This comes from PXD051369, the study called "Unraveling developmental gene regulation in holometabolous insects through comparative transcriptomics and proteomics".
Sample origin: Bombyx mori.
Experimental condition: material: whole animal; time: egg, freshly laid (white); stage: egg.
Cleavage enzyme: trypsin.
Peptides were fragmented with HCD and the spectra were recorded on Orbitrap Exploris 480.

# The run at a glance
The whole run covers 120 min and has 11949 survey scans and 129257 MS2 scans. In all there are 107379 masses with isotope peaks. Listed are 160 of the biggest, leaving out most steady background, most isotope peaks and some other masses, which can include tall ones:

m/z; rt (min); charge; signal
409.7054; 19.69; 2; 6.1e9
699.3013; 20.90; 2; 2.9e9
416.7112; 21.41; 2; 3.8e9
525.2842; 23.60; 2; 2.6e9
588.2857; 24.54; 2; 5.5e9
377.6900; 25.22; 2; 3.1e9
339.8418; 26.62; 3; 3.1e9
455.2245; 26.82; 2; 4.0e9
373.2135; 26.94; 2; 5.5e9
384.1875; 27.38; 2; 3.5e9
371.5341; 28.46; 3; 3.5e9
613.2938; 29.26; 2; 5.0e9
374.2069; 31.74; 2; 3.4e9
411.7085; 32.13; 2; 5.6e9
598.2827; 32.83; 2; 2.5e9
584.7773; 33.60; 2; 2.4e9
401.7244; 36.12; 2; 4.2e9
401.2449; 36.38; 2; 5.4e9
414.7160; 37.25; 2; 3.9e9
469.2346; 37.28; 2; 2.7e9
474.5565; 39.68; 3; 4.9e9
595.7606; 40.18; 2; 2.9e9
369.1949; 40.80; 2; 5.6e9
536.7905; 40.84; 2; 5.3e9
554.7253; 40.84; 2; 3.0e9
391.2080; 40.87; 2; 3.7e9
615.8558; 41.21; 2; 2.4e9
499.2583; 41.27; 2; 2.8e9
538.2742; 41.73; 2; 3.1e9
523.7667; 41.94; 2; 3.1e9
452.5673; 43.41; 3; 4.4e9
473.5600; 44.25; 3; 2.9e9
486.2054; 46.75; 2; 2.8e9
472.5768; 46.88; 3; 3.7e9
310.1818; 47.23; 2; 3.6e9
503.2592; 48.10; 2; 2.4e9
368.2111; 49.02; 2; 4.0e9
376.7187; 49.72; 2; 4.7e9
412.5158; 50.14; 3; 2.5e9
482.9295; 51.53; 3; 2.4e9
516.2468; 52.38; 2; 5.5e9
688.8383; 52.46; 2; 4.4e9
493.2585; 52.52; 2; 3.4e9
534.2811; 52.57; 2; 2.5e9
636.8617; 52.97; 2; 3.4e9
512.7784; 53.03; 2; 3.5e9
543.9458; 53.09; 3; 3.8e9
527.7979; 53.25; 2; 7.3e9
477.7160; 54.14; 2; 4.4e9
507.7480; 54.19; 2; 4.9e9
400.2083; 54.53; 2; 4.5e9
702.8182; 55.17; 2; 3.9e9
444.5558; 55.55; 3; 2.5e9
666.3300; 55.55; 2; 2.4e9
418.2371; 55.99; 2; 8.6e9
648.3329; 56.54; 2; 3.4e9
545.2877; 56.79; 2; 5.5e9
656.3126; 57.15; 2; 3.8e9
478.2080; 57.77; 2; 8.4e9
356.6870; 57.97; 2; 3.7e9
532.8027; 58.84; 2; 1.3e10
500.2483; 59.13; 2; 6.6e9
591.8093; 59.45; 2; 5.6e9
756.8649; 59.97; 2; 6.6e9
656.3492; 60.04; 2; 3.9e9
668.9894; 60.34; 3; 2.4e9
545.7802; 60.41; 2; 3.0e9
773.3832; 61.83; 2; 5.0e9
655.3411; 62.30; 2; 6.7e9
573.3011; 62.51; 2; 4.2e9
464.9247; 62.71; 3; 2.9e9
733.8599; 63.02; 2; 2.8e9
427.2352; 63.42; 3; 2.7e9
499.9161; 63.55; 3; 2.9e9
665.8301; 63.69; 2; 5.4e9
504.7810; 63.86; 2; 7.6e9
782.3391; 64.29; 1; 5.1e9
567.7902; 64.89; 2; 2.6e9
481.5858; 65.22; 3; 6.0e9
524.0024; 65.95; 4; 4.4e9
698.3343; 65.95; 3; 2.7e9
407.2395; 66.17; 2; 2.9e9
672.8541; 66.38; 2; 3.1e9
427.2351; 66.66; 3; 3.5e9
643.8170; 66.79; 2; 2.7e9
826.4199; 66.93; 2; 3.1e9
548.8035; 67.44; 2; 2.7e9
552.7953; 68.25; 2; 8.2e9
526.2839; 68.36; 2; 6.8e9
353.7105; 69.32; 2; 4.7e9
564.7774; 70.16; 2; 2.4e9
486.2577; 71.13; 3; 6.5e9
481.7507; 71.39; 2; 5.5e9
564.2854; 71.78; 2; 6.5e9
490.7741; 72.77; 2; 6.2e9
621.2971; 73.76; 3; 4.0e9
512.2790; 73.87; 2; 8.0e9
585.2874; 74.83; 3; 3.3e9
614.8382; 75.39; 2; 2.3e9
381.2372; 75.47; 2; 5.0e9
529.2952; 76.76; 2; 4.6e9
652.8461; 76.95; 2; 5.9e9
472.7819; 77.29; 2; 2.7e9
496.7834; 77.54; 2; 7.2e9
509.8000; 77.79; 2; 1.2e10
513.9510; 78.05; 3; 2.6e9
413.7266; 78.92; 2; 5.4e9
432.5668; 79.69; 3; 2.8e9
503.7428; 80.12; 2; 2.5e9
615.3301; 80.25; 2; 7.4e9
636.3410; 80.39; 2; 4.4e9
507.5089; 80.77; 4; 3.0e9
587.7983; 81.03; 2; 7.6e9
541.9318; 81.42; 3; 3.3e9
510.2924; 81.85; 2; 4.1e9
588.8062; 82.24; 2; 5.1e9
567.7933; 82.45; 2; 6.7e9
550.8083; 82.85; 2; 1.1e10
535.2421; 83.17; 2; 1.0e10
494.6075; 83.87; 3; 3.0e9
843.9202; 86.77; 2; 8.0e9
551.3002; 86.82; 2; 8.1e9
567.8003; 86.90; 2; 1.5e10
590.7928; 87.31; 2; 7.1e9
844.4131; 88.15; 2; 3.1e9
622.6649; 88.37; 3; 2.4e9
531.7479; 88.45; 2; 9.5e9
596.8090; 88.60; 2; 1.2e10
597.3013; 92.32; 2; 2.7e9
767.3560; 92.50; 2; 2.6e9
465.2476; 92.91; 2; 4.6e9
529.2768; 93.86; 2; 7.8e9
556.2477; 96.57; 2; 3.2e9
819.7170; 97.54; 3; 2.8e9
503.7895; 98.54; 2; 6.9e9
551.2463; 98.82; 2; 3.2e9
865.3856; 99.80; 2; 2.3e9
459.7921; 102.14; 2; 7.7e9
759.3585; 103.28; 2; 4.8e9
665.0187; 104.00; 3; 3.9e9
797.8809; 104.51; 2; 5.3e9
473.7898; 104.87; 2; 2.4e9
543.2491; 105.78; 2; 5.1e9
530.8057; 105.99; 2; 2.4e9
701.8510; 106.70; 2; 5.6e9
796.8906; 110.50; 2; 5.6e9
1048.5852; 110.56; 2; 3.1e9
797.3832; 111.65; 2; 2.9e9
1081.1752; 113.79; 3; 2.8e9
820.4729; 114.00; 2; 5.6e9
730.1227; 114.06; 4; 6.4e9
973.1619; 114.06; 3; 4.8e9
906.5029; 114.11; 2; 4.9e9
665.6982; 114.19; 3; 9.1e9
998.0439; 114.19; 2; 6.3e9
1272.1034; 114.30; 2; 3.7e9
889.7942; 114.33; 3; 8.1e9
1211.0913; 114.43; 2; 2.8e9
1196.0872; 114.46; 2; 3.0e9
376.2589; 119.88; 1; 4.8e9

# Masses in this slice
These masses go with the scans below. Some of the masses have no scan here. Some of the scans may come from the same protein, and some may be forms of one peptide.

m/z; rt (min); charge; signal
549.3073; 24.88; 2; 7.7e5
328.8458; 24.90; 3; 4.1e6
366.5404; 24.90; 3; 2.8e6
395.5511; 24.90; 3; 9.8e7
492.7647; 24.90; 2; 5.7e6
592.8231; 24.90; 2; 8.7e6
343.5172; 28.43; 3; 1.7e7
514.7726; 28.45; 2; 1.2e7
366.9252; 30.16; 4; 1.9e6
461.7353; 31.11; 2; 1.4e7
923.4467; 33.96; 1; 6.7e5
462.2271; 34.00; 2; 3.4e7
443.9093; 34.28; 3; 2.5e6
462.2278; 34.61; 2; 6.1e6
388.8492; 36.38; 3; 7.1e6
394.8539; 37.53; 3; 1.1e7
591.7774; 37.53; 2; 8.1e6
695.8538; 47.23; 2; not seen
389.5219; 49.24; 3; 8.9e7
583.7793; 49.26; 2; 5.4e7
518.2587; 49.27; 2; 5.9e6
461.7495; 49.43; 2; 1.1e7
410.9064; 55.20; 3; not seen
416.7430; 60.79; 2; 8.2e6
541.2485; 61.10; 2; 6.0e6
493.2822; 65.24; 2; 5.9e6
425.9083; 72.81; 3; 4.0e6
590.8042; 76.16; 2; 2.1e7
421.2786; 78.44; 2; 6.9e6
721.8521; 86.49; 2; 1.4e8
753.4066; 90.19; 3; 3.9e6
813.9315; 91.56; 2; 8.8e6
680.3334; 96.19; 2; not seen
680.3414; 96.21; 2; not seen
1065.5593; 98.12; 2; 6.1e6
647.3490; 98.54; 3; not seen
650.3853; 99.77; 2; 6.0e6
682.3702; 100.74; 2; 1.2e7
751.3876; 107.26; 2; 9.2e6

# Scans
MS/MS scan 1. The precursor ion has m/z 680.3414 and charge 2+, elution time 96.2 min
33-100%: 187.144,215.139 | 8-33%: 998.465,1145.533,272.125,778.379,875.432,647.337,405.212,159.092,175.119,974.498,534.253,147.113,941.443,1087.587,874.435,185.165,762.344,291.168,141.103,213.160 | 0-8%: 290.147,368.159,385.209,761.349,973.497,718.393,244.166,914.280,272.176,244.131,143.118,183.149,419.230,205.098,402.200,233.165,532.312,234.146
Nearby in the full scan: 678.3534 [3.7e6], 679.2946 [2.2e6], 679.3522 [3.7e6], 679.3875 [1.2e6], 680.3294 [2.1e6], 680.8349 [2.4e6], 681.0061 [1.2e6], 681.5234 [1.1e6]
Fragment matches: y1 +K 147.113; y2 +S 234.146; y3 +G 291.168; y5 +GG 405.212; y6 +E 534.253; y7 +L 647.337; y8 +M 778.379; y9 +Y 941.443; y10 +G 998.465; y11 +F 1145.533; b2 +TL 215.139; b4 +FG 419.230; y8-NH3 761.349; a2 187.144; int. FG 205.098; int. FGY 368.159
Peptide candidates:
  TLFGYMLEGGGSK: 90%

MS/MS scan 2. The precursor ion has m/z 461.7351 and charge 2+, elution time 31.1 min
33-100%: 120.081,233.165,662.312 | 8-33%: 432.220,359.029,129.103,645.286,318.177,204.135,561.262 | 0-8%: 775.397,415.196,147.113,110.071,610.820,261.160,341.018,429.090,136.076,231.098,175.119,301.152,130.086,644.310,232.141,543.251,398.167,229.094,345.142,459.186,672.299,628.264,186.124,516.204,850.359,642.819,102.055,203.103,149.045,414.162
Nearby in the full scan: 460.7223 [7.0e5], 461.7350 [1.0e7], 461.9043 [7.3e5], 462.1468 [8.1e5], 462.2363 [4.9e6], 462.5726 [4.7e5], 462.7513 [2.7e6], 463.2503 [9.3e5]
Fragment matches: y1 +K 147.113; y2 +G 204.135; y3 +N 318.177; y4 +N 432.220; y5 +E 561.262; y6 +T 662.312; y7 +I 775.397; b2 +FI 261.160; y1-H2O 129.103; y1-NH3 130.086; y2-H2O 186.124; y3-NH3 301.152; y4-NH3 415.196; y5-H2O 543.251; y6-NH3 645.286; a2 233.165; int. TE-CO 203.103; int. NN 229.094; int. TE 231.098; int. TEN 345.142; int. TENN 459.186; imm(E) 102.055; imm(F) 120.081
Peptide candidates:
  FITENNGK: 99%

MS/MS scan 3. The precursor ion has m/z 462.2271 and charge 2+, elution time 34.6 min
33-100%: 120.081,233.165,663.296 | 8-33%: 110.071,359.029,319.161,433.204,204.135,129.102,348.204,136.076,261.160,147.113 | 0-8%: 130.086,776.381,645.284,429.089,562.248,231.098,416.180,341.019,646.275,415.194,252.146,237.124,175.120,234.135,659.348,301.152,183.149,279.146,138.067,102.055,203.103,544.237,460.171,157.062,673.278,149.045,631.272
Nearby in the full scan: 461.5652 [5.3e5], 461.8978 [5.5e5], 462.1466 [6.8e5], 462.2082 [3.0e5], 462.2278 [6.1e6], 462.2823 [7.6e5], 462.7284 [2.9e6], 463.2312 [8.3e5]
Compared with scan 2, this peptide measures about 0.98 Da heavier. Recurring here: that scan's b2, y1 and y2. Shifted by that mass: scan 2's y3 to 319.161, y4 to 433.204, y5 to 562.248, y6 to 663.296, y7 to 776.381.
Fragment matches: y1 +K 147.113; y2 +G 204.135; y3 +N(deam) 319.161; y4 +N 433.204; y5 +E 562.248; y6 +T 663.296; y7 +I 776.381; b2 +FI 261.160; y1-H2O 129.102; y1-NH3 130.086; y3-H2O 301.152; y4-H2O 415.194; y4-NH3 416.180; y5-H2O 544.237; y6-H2O 645.284; y6-NH3 646.275; a2 233.165; int. TE-CO 203.103; int. TE 231.098; int. TENN(deam) 460.171; imm(E) 102.055; imm(F) 120.081
Peptide candidates:
  FITENN(deam)GK: 98%

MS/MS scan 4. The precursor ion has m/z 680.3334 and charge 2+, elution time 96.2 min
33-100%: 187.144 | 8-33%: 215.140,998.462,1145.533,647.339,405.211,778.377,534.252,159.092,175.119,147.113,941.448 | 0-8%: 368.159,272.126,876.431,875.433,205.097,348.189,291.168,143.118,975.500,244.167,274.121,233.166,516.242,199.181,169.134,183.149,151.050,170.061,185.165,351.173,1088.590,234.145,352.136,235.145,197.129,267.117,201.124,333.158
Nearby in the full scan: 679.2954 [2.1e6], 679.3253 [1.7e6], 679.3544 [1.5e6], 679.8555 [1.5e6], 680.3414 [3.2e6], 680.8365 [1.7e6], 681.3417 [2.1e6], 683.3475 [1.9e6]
Same precursor as scan 1 and at about the same time. Recurring here: that scan's y3, y5, y6, y7, y8, y9, y10 and y11.
Fragment matches: y1 +K 147.113; y2 +S 234.145; y3 +G 291.168; y4 +G 348.189; y5 +G 405.211; y6 +E 534.252; y7 +L 647.339; y8 +M 778.377; y9 +Y 941.448; y10 +G 998.462; y11 +F 1145.533; b2 +TL 215.140; y6-H2O 516.242; b2-H2O 197.129; a2 187.144; int. FG 205.097; int. GYM 352.136; int. FGY 368.159
Peptide candidates:
  TLFGYMLEGGGSK: 99%

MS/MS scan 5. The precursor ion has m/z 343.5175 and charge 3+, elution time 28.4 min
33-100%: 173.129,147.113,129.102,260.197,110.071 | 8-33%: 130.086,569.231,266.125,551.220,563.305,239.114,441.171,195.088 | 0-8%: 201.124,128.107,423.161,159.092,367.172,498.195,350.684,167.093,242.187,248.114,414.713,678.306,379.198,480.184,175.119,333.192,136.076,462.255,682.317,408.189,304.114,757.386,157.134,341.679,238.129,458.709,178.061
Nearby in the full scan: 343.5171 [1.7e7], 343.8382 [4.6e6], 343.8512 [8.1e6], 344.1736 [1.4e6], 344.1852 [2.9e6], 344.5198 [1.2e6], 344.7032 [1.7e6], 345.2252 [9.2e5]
Fragment matches: y1 +K 147.113; y2 +L 260.197; y4 +SD 462.255; y5 +T 563.305; y6^2 +H 350.684; y7 +G 757.386; y7^2 379.198; y8^2 +A 414.713; b2 +SL 201.124; y1-H2O 129.102; y1-NH3 130.086; y2-H2O 242.187; y6-H2O^2 341.679; a2 173.129; int. GH-CO 167.093; int. GH 195.088; int. HT 239.114; int. AGH 266.125; int. TSD 304.114; int. AGHT 367.172; int. HTSD 441.171; imm(H) 110.071
Peptide candidates:
  SLAGHTSDLK: 99%

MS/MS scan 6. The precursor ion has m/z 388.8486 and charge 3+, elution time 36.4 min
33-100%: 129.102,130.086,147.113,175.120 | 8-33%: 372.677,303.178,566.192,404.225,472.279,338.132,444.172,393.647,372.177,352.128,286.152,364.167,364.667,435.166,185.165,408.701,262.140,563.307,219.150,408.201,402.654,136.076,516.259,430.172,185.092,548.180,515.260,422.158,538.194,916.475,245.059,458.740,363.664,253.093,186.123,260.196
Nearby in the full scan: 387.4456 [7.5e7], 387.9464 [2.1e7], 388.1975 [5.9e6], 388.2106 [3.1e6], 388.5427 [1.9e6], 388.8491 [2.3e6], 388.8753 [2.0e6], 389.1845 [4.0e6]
Fragment matches: y1 +K 147.113; y2 +L 260.196; b2 +M(ox)D(-h2o) 245.059; b5 +FSS 566.192; b6^2 +H 352.128; b7^2 +T 402.654; y1-H2O 129.102; y1-NH3 130.086; b5-H2O 548.180; b7-H2O^2 393.647; b8-H2O^2 444.172; a5 538.194
Peptide candidates:
  M(ox)D(-h2o)FSSHTTLK: 70%
  M(ox)DFSS(-h2o)HTTLK: 5%
  M(ox)DFS(-h2o)SHTTLK: 5%

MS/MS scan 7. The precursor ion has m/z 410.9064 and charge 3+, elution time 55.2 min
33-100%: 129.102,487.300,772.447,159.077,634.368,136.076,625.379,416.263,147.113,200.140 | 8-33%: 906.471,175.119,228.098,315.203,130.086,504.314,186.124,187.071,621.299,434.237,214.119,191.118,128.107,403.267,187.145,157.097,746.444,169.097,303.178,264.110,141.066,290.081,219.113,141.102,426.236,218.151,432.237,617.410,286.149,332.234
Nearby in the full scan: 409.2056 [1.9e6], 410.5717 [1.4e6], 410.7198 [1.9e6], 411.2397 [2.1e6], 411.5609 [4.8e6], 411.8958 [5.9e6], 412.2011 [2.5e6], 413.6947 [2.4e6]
Fragment matches: y1 +K 147.113; y6 625.379; y7 +F 772.447; b2 +VG 157.097; y1-NH3 130.086; a2 129.102; int. FGAR 432.237
Peptide candidates:
  VGSTIFGARPPK with an M+1 precursor: 85%

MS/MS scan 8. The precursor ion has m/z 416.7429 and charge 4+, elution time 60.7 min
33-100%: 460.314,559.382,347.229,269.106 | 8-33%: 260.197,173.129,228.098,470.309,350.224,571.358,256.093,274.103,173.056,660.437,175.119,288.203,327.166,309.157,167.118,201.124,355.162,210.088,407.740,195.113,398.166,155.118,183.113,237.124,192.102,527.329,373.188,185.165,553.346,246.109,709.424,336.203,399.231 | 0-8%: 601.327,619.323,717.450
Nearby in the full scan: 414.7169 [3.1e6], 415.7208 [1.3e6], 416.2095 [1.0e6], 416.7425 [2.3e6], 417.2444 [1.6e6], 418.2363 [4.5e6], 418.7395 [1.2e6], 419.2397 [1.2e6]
Fragment matches: none made
Peptide candidates: none found

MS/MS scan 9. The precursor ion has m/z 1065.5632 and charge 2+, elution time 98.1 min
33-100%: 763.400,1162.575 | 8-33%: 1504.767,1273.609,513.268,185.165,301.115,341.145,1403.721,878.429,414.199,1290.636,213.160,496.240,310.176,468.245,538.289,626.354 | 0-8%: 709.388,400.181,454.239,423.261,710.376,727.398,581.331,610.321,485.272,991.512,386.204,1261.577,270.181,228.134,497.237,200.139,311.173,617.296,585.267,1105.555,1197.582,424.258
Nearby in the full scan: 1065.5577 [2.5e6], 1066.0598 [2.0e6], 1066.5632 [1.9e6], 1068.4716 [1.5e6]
Fragment matches: y2 +YK 310.176; y3 +L 423.261; y4 +D 538.289; y6 +PQ 763.400; y7 +D 878.429; y8 +L 991.512; y9 +N 1105.555; y10 +G 1162.575; y11 +Q 1290.636; y12 +L 1403.721; y13 +T 1504.767; b2 +IV 213.160; b3 +G 270.181; b5 +EN 513.268; b6 +I 626.354; b7 +T 727.398; y11-NH3 1273.609; b5-NH3 496.240; b7-H2O 709.388; b7-NH3 710.376; a2 185.165; a5 485.272; int. NI-CO 200.139; int. NI 228.134; int. GEN 301.115; int. DPQ 341.145; int. VGEN 400.181; int. GENI 414.199; int. PQDLY 617.296
Peptide candidates:
  IVGENITLQGNLDPQDLYK: 99%

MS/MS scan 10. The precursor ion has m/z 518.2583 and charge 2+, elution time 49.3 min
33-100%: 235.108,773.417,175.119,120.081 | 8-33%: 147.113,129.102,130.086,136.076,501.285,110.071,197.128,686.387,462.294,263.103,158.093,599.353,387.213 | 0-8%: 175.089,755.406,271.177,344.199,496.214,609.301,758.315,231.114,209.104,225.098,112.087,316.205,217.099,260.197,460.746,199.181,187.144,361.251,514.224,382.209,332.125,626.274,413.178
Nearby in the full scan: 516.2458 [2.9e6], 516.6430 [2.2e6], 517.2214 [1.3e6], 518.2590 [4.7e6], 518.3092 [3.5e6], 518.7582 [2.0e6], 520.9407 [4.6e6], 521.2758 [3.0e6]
Fragment matches: y1 +K 147.113; y2 +L 260.197; y4 +TT 462.294; y5 +H 599.353; y6 +S 686.387; y7 +S 773.417; y7^2 387.213; y8^2 +F 460.746; b2 +DF 263.103; y1-H2O 129.102; y1-NH3 130.086; y7-H2O 755.406; b3-H2O 332.125; b7-H2O 758.315; a2 235.108; int. SH 225.098; int. SSHT 413.178; imm(H) 110.071; imm(F) 120.081
Peptide candidates:
  DFSSHTTLK: 99%

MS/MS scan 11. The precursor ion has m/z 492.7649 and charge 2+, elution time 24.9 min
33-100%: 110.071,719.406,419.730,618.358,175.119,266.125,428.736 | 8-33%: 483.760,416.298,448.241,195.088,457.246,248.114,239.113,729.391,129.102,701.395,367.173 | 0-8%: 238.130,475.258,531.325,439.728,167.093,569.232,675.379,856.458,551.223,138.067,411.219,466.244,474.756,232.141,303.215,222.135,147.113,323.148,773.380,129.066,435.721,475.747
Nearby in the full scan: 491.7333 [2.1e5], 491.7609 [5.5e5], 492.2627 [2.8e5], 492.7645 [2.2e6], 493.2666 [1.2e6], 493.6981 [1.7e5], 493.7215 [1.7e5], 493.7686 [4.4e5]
Fragment matches: y1 +R 175.119; y2 +K 303.215; y3 +L 416.298; y4 +D 531.325; y5 +S 618.358; y6 +T 719.406; y7 +H 856.458; y7^2 428.736; y8^2 +G 457.246; b2 +AG 129.066; b3 +H 266.125; b4 +T 367.173; b6 +SD 569.232; y6-H2O 701.395; y7-H2O^2 419.730; y8-H2O^2 448.241; b3-H2O 248.114; b6-H2O 551.223; a3 238.130; parent-H2O^2 483.760; int. GH-CO 167.093; int. GH 195.088; int. HT 239.113; imm(H) 110.071
Peptide candidates:
  AGHTSDLKR: 99%

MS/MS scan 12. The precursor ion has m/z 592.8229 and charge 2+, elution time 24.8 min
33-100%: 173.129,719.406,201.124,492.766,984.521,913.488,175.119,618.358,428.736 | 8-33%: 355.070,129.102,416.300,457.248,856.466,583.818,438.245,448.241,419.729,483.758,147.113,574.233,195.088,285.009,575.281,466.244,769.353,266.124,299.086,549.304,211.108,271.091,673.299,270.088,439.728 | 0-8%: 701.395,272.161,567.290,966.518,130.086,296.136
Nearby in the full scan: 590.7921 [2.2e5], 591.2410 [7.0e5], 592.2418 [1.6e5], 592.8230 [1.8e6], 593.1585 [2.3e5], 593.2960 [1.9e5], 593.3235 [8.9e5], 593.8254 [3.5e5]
Against scan 5, the neutral mass is about 156.10 Da heavier. The peaks in common include scan 5's b2. Moved by the same mass, divided by the ion's charge: scan 5's y2 to 416.300 (y3 here), y4 to 618.358 (y5 here), y5 to 719.406 (y6 here), y6^2 to 428.736 (y7^2 here), y7 to 913.488 (y8 here).
Fragment matches: y1 +R 175.119; y3 +LK 416.300; y5 +SD 618.358; y6 +T 719.406; y7 +H 856.466; y7^2 428.736; y8 +G 913.488; y8^2 457.248; y9 +A 984.521; y9^2 492.766; y10^2 +L 549.304; b2 +SL 201.124; b3 +A 272.161; b5 +GH 466.244; b6 +T 567.290; b8 +SD 769.353; y6-H2O 701.395; y7-H2O^2 419.729; y8-H2O^2 448.241; y9-H2O 966.518; y9-H2O^2 483.758; a2 173.129; a5 438.245; parent-H2O^2 583.818; int. GH 195.088; int. AGH 266.124; int. GHT 296.136
Peptide candidates:
  SLAGHTSDLKR: 99%

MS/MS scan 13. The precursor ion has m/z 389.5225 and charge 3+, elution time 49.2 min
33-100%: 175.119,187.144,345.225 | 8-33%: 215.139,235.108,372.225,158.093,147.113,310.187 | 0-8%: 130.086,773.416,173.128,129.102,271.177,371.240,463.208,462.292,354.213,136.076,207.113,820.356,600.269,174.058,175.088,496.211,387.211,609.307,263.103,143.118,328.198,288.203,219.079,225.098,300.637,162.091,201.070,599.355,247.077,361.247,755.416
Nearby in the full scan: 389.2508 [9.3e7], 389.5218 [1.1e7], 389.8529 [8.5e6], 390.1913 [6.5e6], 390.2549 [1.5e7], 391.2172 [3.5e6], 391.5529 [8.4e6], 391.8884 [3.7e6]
Compared with scan 10, this peptide measures about 131.04 Da heavier. The two peak together, so the shorter may have broken off the longer in the ion source. The peaks in common include scan 10's y1, y4, y5, y7 and y7^2.
Fragment matches: y1 +K 147.113; y3 +TL 361.247; y4 +T 462.292; y5 +H 599.355; y7 +SS 773.416; y7^2 387.211; b2 +MD 247.077; y1-H2O 129.102; y1-NH3 130.086; a2 219.079
Peptide candidates:
  MDFSSHTTLK: 90%

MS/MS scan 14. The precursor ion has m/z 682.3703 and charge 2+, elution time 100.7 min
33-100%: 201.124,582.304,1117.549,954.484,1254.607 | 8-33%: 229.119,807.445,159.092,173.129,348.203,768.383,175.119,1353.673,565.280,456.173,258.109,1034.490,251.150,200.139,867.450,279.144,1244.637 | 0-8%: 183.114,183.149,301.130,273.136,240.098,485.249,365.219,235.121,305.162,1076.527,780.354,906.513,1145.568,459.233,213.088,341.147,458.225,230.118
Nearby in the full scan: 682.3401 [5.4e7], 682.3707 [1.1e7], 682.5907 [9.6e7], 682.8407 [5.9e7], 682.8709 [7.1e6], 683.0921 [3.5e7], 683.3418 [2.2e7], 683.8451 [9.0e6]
Fragment matches: y3 +FAK 365.219; y7 807.445; y8 +V 906.513; b2 +SL 201.124; b4 +EQ 458.225; y2-H2O 200.139; b2-H2O 183.114; a2 173.129
Peptide candidates:
  SLEQVPMTIFAK: 90%

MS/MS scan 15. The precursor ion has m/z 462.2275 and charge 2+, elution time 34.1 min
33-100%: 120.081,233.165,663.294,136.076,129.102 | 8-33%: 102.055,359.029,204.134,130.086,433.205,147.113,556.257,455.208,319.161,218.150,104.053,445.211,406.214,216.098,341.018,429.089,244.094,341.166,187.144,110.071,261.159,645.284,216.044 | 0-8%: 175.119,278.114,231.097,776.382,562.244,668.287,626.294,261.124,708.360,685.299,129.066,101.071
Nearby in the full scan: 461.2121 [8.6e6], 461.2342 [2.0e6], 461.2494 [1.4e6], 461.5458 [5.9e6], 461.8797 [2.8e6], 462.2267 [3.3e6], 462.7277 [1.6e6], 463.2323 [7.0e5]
Same precursor as scan 3. Shared peaks include that scan's b2, y1, y2, y3, y4, y5, y6 and y7.
Fragment matches: y1 +K 147.113; y2 +G 204.134; y3 +N(deam) 319.161; y4 +N 433.205; y5 +E 562.244; y6 +T 663.294; y7 +I 776.382; b2 +FI 261.159; y1-H2O 129.102; y1-NH3 130.086; y6-H2O 645.284; a2 233.165; int. EN-CO 216.098; int. TE 231.097; int. EN 244.094; imm(E) 102.055; imm(F) 120.081
Peptide candidates:
  FITENN(deam)GK: 98%

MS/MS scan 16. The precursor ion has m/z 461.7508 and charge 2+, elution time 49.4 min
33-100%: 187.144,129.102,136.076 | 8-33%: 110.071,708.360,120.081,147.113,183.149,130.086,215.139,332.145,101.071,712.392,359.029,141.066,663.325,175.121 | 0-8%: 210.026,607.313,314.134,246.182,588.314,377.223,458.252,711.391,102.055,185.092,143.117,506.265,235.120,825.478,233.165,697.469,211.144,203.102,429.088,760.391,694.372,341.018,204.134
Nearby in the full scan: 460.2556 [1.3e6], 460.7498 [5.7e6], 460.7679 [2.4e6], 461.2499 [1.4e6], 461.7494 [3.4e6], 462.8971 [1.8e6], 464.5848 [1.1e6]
Fragment matches: y1 +K 147.113; y2 +V 246.182; y3 +M 377.223; y4 +E 506.265; y5 +T 607.313; y6 +T 708.360; b2 +TL 215.139; y1-H2O 129.102; y1-NH3 130.086; a2 187.144; int. TTE-H2O 314.134; int. TTE 332.145; imm(E) 102.055
Peptide candidates:
  TLTTEMVK: 99%

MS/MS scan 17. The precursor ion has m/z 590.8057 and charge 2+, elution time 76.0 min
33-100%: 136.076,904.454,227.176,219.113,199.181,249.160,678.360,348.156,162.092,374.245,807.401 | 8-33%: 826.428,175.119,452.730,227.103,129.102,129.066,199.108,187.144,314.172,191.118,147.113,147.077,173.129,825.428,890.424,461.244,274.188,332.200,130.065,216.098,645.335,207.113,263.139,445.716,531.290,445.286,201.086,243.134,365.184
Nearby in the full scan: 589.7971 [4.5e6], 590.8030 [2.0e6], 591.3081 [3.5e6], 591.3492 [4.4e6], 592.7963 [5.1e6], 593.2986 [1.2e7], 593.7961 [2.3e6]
Fragment matches: y1 +R 175.119; y2 +V 274.188; y4 +QE 531.290; y5 +F 678.360; y6 +E 807.401; y7 +P 904.454; y7^2 452.730; a2 249.160; imm(Y) 136.076
Peptide candidates:
  YLPEFQEVR: 95%

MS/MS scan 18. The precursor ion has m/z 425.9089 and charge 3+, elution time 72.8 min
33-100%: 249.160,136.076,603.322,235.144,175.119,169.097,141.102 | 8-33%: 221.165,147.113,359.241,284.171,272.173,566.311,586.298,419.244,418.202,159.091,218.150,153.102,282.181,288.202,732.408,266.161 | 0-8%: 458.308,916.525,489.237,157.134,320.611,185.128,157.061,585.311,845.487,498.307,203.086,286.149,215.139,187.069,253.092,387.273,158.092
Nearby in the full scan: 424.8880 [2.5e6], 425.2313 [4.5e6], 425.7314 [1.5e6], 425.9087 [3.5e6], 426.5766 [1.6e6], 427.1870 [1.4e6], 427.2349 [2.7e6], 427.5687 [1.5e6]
Fragment matches: y1 +K 147.113; y2 +H 284.171; y4 +TI 498.307; y6 +AY 732.408; y7 +L 845.487; y8 +A 916.525; y2-H2O 266.161; a2 235.144; int. PAL 282.181; imm(Y) 136.076
Peptide candidates:
  YVPALAYTIHK: 99%

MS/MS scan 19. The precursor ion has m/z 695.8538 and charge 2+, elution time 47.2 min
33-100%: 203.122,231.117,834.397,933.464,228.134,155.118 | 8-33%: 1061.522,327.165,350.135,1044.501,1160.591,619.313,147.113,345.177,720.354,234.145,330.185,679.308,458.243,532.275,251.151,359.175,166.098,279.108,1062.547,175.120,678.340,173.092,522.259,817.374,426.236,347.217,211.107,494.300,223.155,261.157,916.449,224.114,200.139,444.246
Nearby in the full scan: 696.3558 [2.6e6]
Fragment matches: y1 +K 147.113; y5 532.275; y7 +TS 720.354; y8 +N 834.397; y9 +V 933.464; y10 +Q 1061.522; y11 +V 1160.591; b2 +VM 231.117; b3 +V 330.185; b4 +Q 458.243; b9 916.449; y2-H2O 200.139; y8-NH3 817.374; y10-NH3 1044.501; y10-H2O^2 522.259; a2 203.122; int. VQ 228.134; int. MVQ 359.175
Peptide candidates:
  VMVQVNTSGEQAK: 99%

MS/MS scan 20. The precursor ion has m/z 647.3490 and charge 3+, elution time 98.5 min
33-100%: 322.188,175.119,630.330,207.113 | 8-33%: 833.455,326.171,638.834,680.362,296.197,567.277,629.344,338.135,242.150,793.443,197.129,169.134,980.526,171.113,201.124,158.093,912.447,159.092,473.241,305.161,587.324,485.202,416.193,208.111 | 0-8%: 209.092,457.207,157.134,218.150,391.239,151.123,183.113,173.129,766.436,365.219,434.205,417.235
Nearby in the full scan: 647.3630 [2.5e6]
Fragment matches: none made
Peptide candidates: none found

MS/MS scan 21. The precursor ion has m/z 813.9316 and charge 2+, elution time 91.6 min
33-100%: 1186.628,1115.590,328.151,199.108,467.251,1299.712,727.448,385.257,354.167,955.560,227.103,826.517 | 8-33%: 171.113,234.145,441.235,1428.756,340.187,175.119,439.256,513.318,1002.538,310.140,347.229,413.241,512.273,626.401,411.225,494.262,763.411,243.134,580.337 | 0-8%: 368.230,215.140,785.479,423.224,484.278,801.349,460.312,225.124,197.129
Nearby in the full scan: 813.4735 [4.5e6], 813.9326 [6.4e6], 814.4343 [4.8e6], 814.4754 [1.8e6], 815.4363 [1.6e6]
Fragment matches: y1 +R 175.119; y3 +PL 385.257; y4 +Q 513.318; y5 +L 626.401; y6 +T 727.448; y7 +V 826.517; y8 +E 955.560; y9 +C(cam) 1115.590; y10 +A 1186.628; y11 +L 1299.712; y12 +E 1428.756; y13^2 +P 763.411; b2 +TP 199.108; b3 +E 328.151; b4 +L 441.235; b5 +A 512.273; b7 +C(cam)E 801.349; y3-NH3 368.230; b3-H2O 310.140; b4-H2O 423.224; b5-H2O 494.262; a2 171.113; a4 413.241; a5 484.278; int. TL-H2O 197.129; int. TL 215.140; int. EL-H2O 225.124; int. PE 227.103; int. EL 243.134; int. PEL 340.187; int. PELA 411.225
Peptide candidates:
  TPELAC(cam)EVTLQPLR: 99%

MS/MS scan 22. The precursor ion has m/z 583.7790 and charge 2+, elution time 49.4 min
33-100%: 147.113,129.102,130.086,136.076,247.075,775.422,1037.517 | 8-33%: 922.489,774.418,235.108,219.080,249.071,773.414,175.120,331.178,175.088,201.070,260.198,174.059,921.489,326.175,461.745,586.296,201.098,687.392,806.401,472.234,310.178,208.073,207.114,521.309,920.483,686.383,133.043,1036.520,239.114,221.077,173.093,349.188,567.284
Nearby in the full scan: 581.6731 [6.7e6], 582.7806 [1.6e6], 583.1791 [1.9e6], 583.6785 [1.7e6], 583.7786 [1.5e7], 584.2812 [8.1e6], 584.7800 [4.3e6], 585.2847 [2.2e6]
The same neutral mass as scan 13, in a different charge state and at about the same time. Shared peaks include scan 13's b2, y1 and y7.
Fragment matches: y1 +K 147.113; y2 +L 260.198; y6 686.383; y7 +S 773.414; y8 +F 920.483; b2 +MD 247.075; y1-H2O 129.102; y1-NH3 130.086; a2 219.080
Peptide candidates:
  MDFSSHTTLK: 99%

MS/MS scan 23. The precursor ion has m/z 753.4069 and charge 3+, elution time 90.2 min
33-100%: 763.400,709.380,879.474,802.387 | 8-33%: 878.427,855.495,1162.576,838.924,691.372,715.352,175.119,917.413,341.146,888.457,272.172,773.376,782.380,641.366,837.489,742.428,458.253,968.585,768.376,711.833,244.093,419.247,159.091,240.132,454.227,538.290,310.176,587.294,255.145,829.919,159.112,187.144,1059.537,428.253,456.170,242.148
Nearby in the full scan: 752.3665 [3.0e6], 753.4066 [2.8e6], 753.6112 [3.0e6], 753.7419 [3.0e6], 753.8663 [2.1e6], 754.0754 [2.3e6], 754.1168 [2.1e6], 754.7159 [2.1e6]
Compared with scan 9, this peptide measures about 128.09 Da heavier. Shared peaks include scan 9's y2, y4, y6, y7 and y10. Shifted by that mass: that scan's b5 to 641.366 (b6 here), b7 to 855.495 (b8 here).
Fragment matches: y2 +YK 310.176; y4 +DL 538.290; y6 +PQ 763.400; y7 +D 878.427; y10 +GNL 1162.576; b6 641.366; b8 +IT 855.495; b8^2 428.253; b9 +L 968.585; b8-H2O 837.489; b8-H2O^2 419.247; int. DPQ 341.146; int. DPQD 456.170
Peptide candidates:
  KIVGENITLQGNLDPQDLYK: 90%

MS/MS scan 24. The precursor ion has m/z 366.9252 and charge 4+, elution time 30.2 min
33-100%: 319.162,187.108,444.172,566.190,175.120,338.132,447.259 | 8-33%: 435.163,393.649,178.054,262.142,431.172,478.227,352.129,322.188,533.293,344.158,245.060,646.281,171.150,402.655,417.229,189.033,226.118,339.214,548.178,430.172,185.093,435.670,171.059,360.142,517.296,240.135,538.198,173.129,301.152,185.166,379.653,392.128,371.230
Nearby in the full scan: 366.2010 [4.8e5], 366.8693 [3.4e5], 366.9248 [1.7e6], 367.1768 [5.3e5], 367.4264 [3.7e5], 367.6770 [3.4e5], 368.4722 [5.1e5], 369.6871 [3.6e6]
Fragment matches: y2 +DK 262.142; y3 +G 319.162; y4 +K 447.259; b2 +M(ox)D(-h2o) 245.060; b3 +F 392.128; b5 +SS 566.190; b6^2 +H 352.129; b7^2 +T 402.655; y3-H2O 301.152; b5-H2O 548.178; b7-H2O^2 393.649; b8-H2O^2 444.172; a5 538.198
Peptide candidates:
  M(ox)D(-h2o)FSSHTTLKGDK: 75%

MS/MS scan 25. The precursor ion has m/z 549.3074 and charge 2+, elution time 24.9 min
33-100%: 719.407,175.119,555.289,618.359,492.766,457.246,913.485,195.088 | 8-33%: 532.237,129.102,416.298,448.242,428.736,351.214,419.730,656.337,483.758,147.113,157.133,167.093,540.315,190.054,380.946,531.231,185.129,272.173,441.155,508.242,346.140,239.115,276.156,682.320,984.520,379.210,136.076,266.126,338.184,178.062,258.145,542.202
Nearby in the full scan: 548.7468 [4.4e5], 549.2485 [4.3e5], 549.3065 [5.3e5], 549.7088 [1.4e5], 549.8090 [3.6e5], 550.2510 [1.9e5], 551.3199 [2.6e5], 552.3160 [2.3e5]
Against scan 12, this peptide measures about 87.03 Da lighter. The two peak together, so the shorter may have broken off the longer in the ion source. Shared peaks include scan 12's y3, y5, y6, y7^2, y8, y8^2, y9 and y9^2. Moved by the same mass: scan 12's b3 to 185.129 (b2 here), b5 to 379.210 (b4 here), b8 to 682.320 (b7 here).
Fragment matches: y1 +R 175.119; y3 +LK 416.298; y5 +SD 618.359; y6 +T 719.407; y7^2 +H 428.736; y8 +G 913.485; y8^2 457.246; y9 +A 984.520; y9^2 492.766; b2 +LA 185.129; b4 +GH 379.210; b7 +TSD 682.320; y7-H2O^2 419.730; y8-H2O^2 448.242; y9-H2O^2 483.758; a2 157.133; a4 351.214; int. GH-CO 167.093; int. GH 195.088; int. HT 239.115; int. AGH 266.126
Peptide candidates:
  LAGHTSDLKR: 99%

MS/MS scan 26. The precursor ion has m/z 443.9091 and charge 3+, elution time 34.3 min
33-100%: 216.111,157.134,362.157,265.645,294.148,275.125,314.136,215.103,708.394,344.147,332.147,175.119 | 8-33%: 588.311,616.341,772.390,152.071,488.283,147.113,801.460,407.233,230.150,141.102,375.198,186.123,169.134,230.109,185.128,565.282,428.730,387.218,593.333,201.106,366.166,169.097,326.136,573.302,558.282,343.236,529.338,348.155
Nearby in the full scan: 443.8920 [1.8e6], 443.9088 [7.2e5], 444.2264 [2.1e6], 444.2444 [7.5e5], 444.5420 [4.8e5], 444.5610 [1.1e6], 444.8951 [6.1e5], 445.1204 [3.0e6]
Fragment matches: y1 +R 175.119; y3 +AE 375.198; y4 +L 488.283; y5 +Q 616.341; y6 +K(cam) 801.460; y9^2 +DTQ 573.302; b2 +AL 185.128; a2 157.134
Peptide candidates:
  ALDTQK(cam)QLAER: 90%

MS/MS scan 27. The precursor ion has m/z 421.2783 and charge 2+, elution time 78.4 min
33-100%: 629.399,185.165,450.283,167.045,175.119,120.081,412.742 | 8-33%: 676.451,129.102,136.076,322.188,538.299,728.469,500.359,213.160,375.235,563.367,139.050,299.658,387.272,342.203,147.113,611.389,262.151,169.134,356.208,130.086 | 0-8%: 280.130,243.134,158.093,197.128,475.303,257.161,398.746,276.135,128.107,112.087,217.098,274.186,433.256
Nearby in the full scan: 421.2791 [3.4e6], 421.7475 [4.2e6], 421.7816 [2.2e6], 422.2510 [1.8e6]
Fragment matches: y1 +R 175.119; y2 +V 274.186; y3 +L 387.272; y4 +I 500.359; y5 +E 629.399; y6 +V 728.469; b2 +LV 213.160; b3 +E 342.203; y1-NH3 158.093; y2-NH3 257.161; y5-H2O 611.389; a2 185.165; int. EI 243.134; imm(R-NH3) 112.087
Peptide candidates:
  LVEILVR: 99%

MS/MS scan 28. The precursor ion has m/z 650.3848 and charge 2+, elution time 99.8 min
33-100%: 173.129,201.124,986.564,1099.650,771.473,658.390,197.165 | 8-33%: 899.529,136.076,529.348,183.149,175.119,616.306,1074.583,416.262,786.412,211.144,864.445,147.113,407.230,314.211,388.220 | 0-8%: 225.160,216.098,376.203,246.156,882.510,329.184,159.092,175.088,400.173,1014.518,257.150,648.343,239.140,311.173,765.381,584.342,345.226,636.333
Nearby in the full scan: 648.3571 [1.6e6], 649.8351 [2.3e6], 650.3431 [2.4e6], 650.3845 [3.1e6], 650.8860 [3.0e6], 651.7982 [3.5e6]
Fragment matches: y1 +R 175.119; y2 +A 246.156; y3 +V 345.226; y4 +A 416.262; y5 +I 529.348; y6 +E 658.390; y7 +I 771.473; y8 +Q 899.529; y9 +S 986.564; y10 +L 1099.650; b2 +TV 201.124; b3 +L 314.211; y8-NH3 882.510; a2 173.129; int. SQ 216.098; int. LSQ-H2O 311.173; int. LSQ 329.184
Peptide candidates:
  TVLSQIEIAVAR: 99%

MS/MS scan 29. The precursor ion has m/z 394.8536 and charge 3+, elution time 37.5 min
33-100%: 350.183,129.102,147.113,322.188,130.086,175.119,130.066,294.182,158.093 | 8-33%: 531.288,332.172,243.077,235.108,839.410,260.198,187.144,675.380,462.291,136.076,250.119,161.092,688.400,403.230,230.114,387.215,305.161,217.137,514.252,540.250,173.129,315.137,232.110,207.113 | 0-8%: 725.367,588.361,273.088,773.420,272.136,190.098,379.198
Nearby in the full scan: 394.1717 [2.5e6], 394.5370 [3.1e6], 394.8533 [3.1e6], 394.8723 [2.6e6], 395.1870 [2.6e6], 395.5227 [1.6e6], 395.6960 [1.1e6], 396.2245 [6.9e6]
Compared with scan 13, this peptide measures about 15.99 Da heavier. The peaks in common include scan 13's y1, y4, y7 and y7^2.
Fragment matches: y1 +K 147.113; y2 +L 260.198; y4 +TT 462.291; y7 +SSH 773.420; y7^2 387.215; y1-H2O 129.102; y1-NH3 130.086
Peptide candidates:
  M(ox)DFSSHTTLK: 90%

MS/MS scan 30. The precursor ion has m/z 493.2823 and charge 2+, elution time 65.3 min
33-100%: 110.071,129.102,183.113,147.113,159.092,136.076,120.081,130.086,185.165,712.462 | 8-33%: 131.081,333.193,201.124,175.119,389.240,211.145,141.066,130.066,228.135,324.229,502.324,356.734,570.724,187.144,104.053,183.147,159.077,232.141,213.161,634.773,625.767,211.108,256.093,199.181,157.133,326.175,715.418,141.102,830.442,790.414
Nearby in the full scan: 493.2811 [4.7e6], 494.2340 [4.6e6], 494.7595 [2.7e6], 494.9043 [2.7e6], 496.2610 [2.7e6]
Fragment matches: y1 +K 147.113; y3 +LE 389.240; y4 +I 502.324; y6 +PL 712.462; y6^2 356.734; b2 +AS 159.077; y1-H2O 129.102; y1-NH3 130.086; b2-H2O 141.066; b3-H2O 256.093; a2 131.081; int. PLI 324.229
Peptide candidates:
  ASDPLILEK: 98%

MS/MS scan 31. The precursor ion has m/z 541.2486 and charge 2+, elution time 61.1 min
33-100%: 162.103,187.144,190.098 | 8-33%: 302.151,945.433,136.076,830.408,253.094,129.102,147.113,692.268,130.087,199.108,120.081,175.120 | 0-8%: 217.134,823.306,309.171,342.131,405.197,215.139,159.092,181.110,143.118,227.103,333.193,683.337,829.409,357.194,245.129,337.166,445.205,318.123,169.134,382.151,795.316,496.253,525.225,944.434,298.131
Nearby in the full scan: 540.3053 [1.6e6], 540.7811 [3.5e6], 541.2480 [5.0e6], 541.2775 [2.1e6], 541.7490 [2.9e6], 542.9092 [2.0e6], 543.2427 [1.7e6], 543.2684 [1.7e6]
Fragment matches: y1 +R 175.120; y6 829.409; y7 +D 944.434; b2 +HD 253.094; y2-NH3 318.123; b3-H2O 382.151; imm(F) 120.081
Peptide candidates:
  HDFFTVC(cam)R: 90%

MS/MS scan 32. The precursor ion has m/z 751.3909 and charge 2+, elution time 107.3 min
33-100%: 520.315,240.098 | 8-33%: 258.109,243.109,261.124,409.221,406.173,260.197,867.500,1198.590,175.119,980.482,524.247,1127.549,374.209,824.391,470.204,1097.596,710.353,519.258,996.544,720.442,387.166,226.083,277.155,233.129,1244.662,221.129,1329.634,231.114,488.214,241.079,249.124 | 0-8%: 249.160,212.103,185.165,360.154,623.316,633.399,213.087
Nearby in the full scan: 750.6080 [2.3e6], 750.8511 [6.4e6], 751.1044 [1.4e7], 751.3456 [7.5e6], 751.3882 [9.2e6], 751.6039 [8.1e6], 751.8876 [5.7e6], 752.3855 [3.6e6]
Fragment matches: y2 +LK 260.197; y4 +PY 520.315; y5 +I 633.399; y7 +FS 867.500; y8 +E 996.544; y9 +T 1097.596; y10 +F 1244.662; b2 +EQ 258.109; b2-H2O 240.098; b3-H2O 387.166; b4-H2O 488.214; int. FT-CO 221.129; int. FT-H2O 231.114; int. PY-CO 233.129; int. FT 249.124; int. YL-CO 249.160; int. PY 261.124; int. YL 277.155; int. IPY 374.209
Peptide candidates:
  EQFTEFSIPYLK: 90%

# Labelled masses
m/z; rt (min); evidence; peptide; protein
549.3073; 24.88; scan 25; LAGHTSDLKR; Ferritin (Q1HQ02)
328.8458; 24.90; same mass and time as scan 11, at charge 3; AGHTSDLKR; Ferritin (Q1HQ02)
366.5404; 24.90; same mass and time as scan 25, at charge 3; LAGHTSDLKR; Ferritin (Q1HQ02)
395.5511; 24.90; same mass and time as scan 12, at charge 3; SLAGHTSDLKR; Ferritin (Q1HQ02)
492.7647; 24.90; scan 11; AGHTSDLKR; Ferritin (Q1HQ02)
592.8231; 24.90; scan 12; SLAGHTSDLKR; Ferritin (Q1HQ02)
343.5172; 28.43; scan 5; SLAGHTSDLK; Ferritin (Q1HQ02)
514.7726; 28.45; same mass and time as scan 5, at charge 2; SLAGHTSDLK; Ferritin (Q1HQ02)
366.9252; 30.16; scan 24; M(ox)D(-h2o)FSSHTTLKGDK (uncertain); Ferritin (Q1HQ02), if the peptide is right
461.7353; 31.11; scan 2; FITENNGK; Ferritin (Q1HQ02)
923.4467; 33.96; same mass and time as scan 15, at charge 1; FITENN(deam)GK; Ferritin (Q1HQ02)
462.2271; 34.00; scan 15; FITENN(deam)GK; Ferritin (Q1HQ02)
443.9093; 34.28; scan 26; ALDTQK(cam)QLAER; Ferritin (Q1HQ02)
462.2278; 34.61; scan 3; FITENN(deam)GK; Ferritin (Q1HQ02)
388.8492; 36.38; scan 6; M(ox)D(-h2o)FSSHTTLK (site uncertain); Ferritin (Q1HQ02)
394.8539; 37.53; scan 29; M(ox)DFSSHTTLK; Ferritin (Q1HQ02)
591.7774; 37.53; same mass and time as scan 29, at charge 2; M(ox)DFSSHTTLK; Ferritin (Q1HQ02)
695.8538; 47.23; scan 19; VMVQVNTSGEQAK; Pyridoxal phosphate homeostasis protein (Q2F662)
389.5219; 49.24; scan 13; MDFSSHTTLK; Ferritin (Q1HQ02)
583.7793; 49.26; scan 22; MDFSSHTTLK; Ferritin (Q1HQ02)
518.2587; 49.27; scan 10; DFSSHTTLK; Ferritin (Q1HQ02)
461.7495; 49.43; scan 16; TLTTEMVK; Uroporphyrinogen decarboxylase (A0A8R2ALX9)
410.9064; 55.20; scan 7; VGSTIFGARPPK with an M+1 precursor; Pyridoxal phosphate homeostasis protein (Q2F662)
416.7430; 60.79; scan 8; not assigned; -
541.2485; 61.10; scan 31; HDFFTVC(cam)R; Uroporphyrinogen decarboxylase (A0A8R2ALX9)
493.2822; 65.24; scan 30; ASDPLILEK; Pyridoxal phosphate homeostasis protein (Q2F662)
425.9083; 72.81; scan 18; YVPALAYTIHK; Carboxypeptidase (A0A8R1WLE0)
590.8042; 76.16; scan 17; YLPEFQEVR; Uroporphyrinogen decarboxylase (A0A8R2ALX9)
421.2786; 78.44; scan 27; LVEILVR; Carboxypeptidase (A0A8R1WLE0)
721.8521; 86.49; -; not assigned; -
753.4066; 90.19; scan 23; KIVGENITLQGNLDPQDLYK; Uroporphyrinogen decarboxylase (A0A8R2ALX9)
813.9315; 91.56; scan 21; TPELAC(cam)EVTLQPLR; Uroporphyrinogen decarboxylase (A0A8R2ALX9)
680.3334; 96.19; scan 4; TLFGYMLEGGGSK; Uroporphyrinogen decarboxylase (A0A8R2ALX9)
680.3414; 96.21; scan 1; TLFGYMLEGGGSK; Uroporphyrinogen decarboxylase (A0A8R2ALX9)
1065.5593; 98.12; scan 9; IVGENITLQGNLDPQDLYK; Uroporphyrinogen decarboxylase (A0A8R2ALX9)
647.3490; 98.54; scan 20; not assigned; -
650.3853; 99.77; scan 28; TVLSQIEIAVAR; Pyridoxal phosphate homeostasis protein (Q2F662)
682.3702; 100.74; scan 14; SLEQVPMTIFAK; Uroporphyrinogen decarboxylase (A0A8R2ALX9)
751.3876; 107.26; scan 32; EQFTEFSIPYLK; Uroporphyrinogen decarboxylase (A0A8R2ALX9)

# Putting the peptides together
- Scans 1, 4, 9, 14, 16, 17, 21, 23, 31 and 32: 9 peptides of Uroporphyrinogen decarboxylase (A0A8R2ALX9). These scans cover residues 39-47, 50-71, 157-169, 224-235, 249-260, 290-309 and 316-323 of its 358 residues.
- Scans 2, 3, 5, 6, 10, 11, 12, 13, 15, 22, 25, 26 and 29: 8 peptides of Ferritin (732949, Q1HQ02). These scans cover residues 116-125, 146-156 and 194-212 of its 229 residues. Scan 24 may belong here too.
- Scans 7, 19, 28 and 30: 4 peptides of Pyridoxal phosphate homeostasis protein (693086, Q2F662). These scans cover residues 25-36, 83-91, 148-160 and 249-260 of its 262 residues.
- Scans 18 and 27: 2 peptides of Carboxypeptidase (101740973, A0A8R1WLE0). These scans cover residues 204-214 and 429-435 of its 475 residues.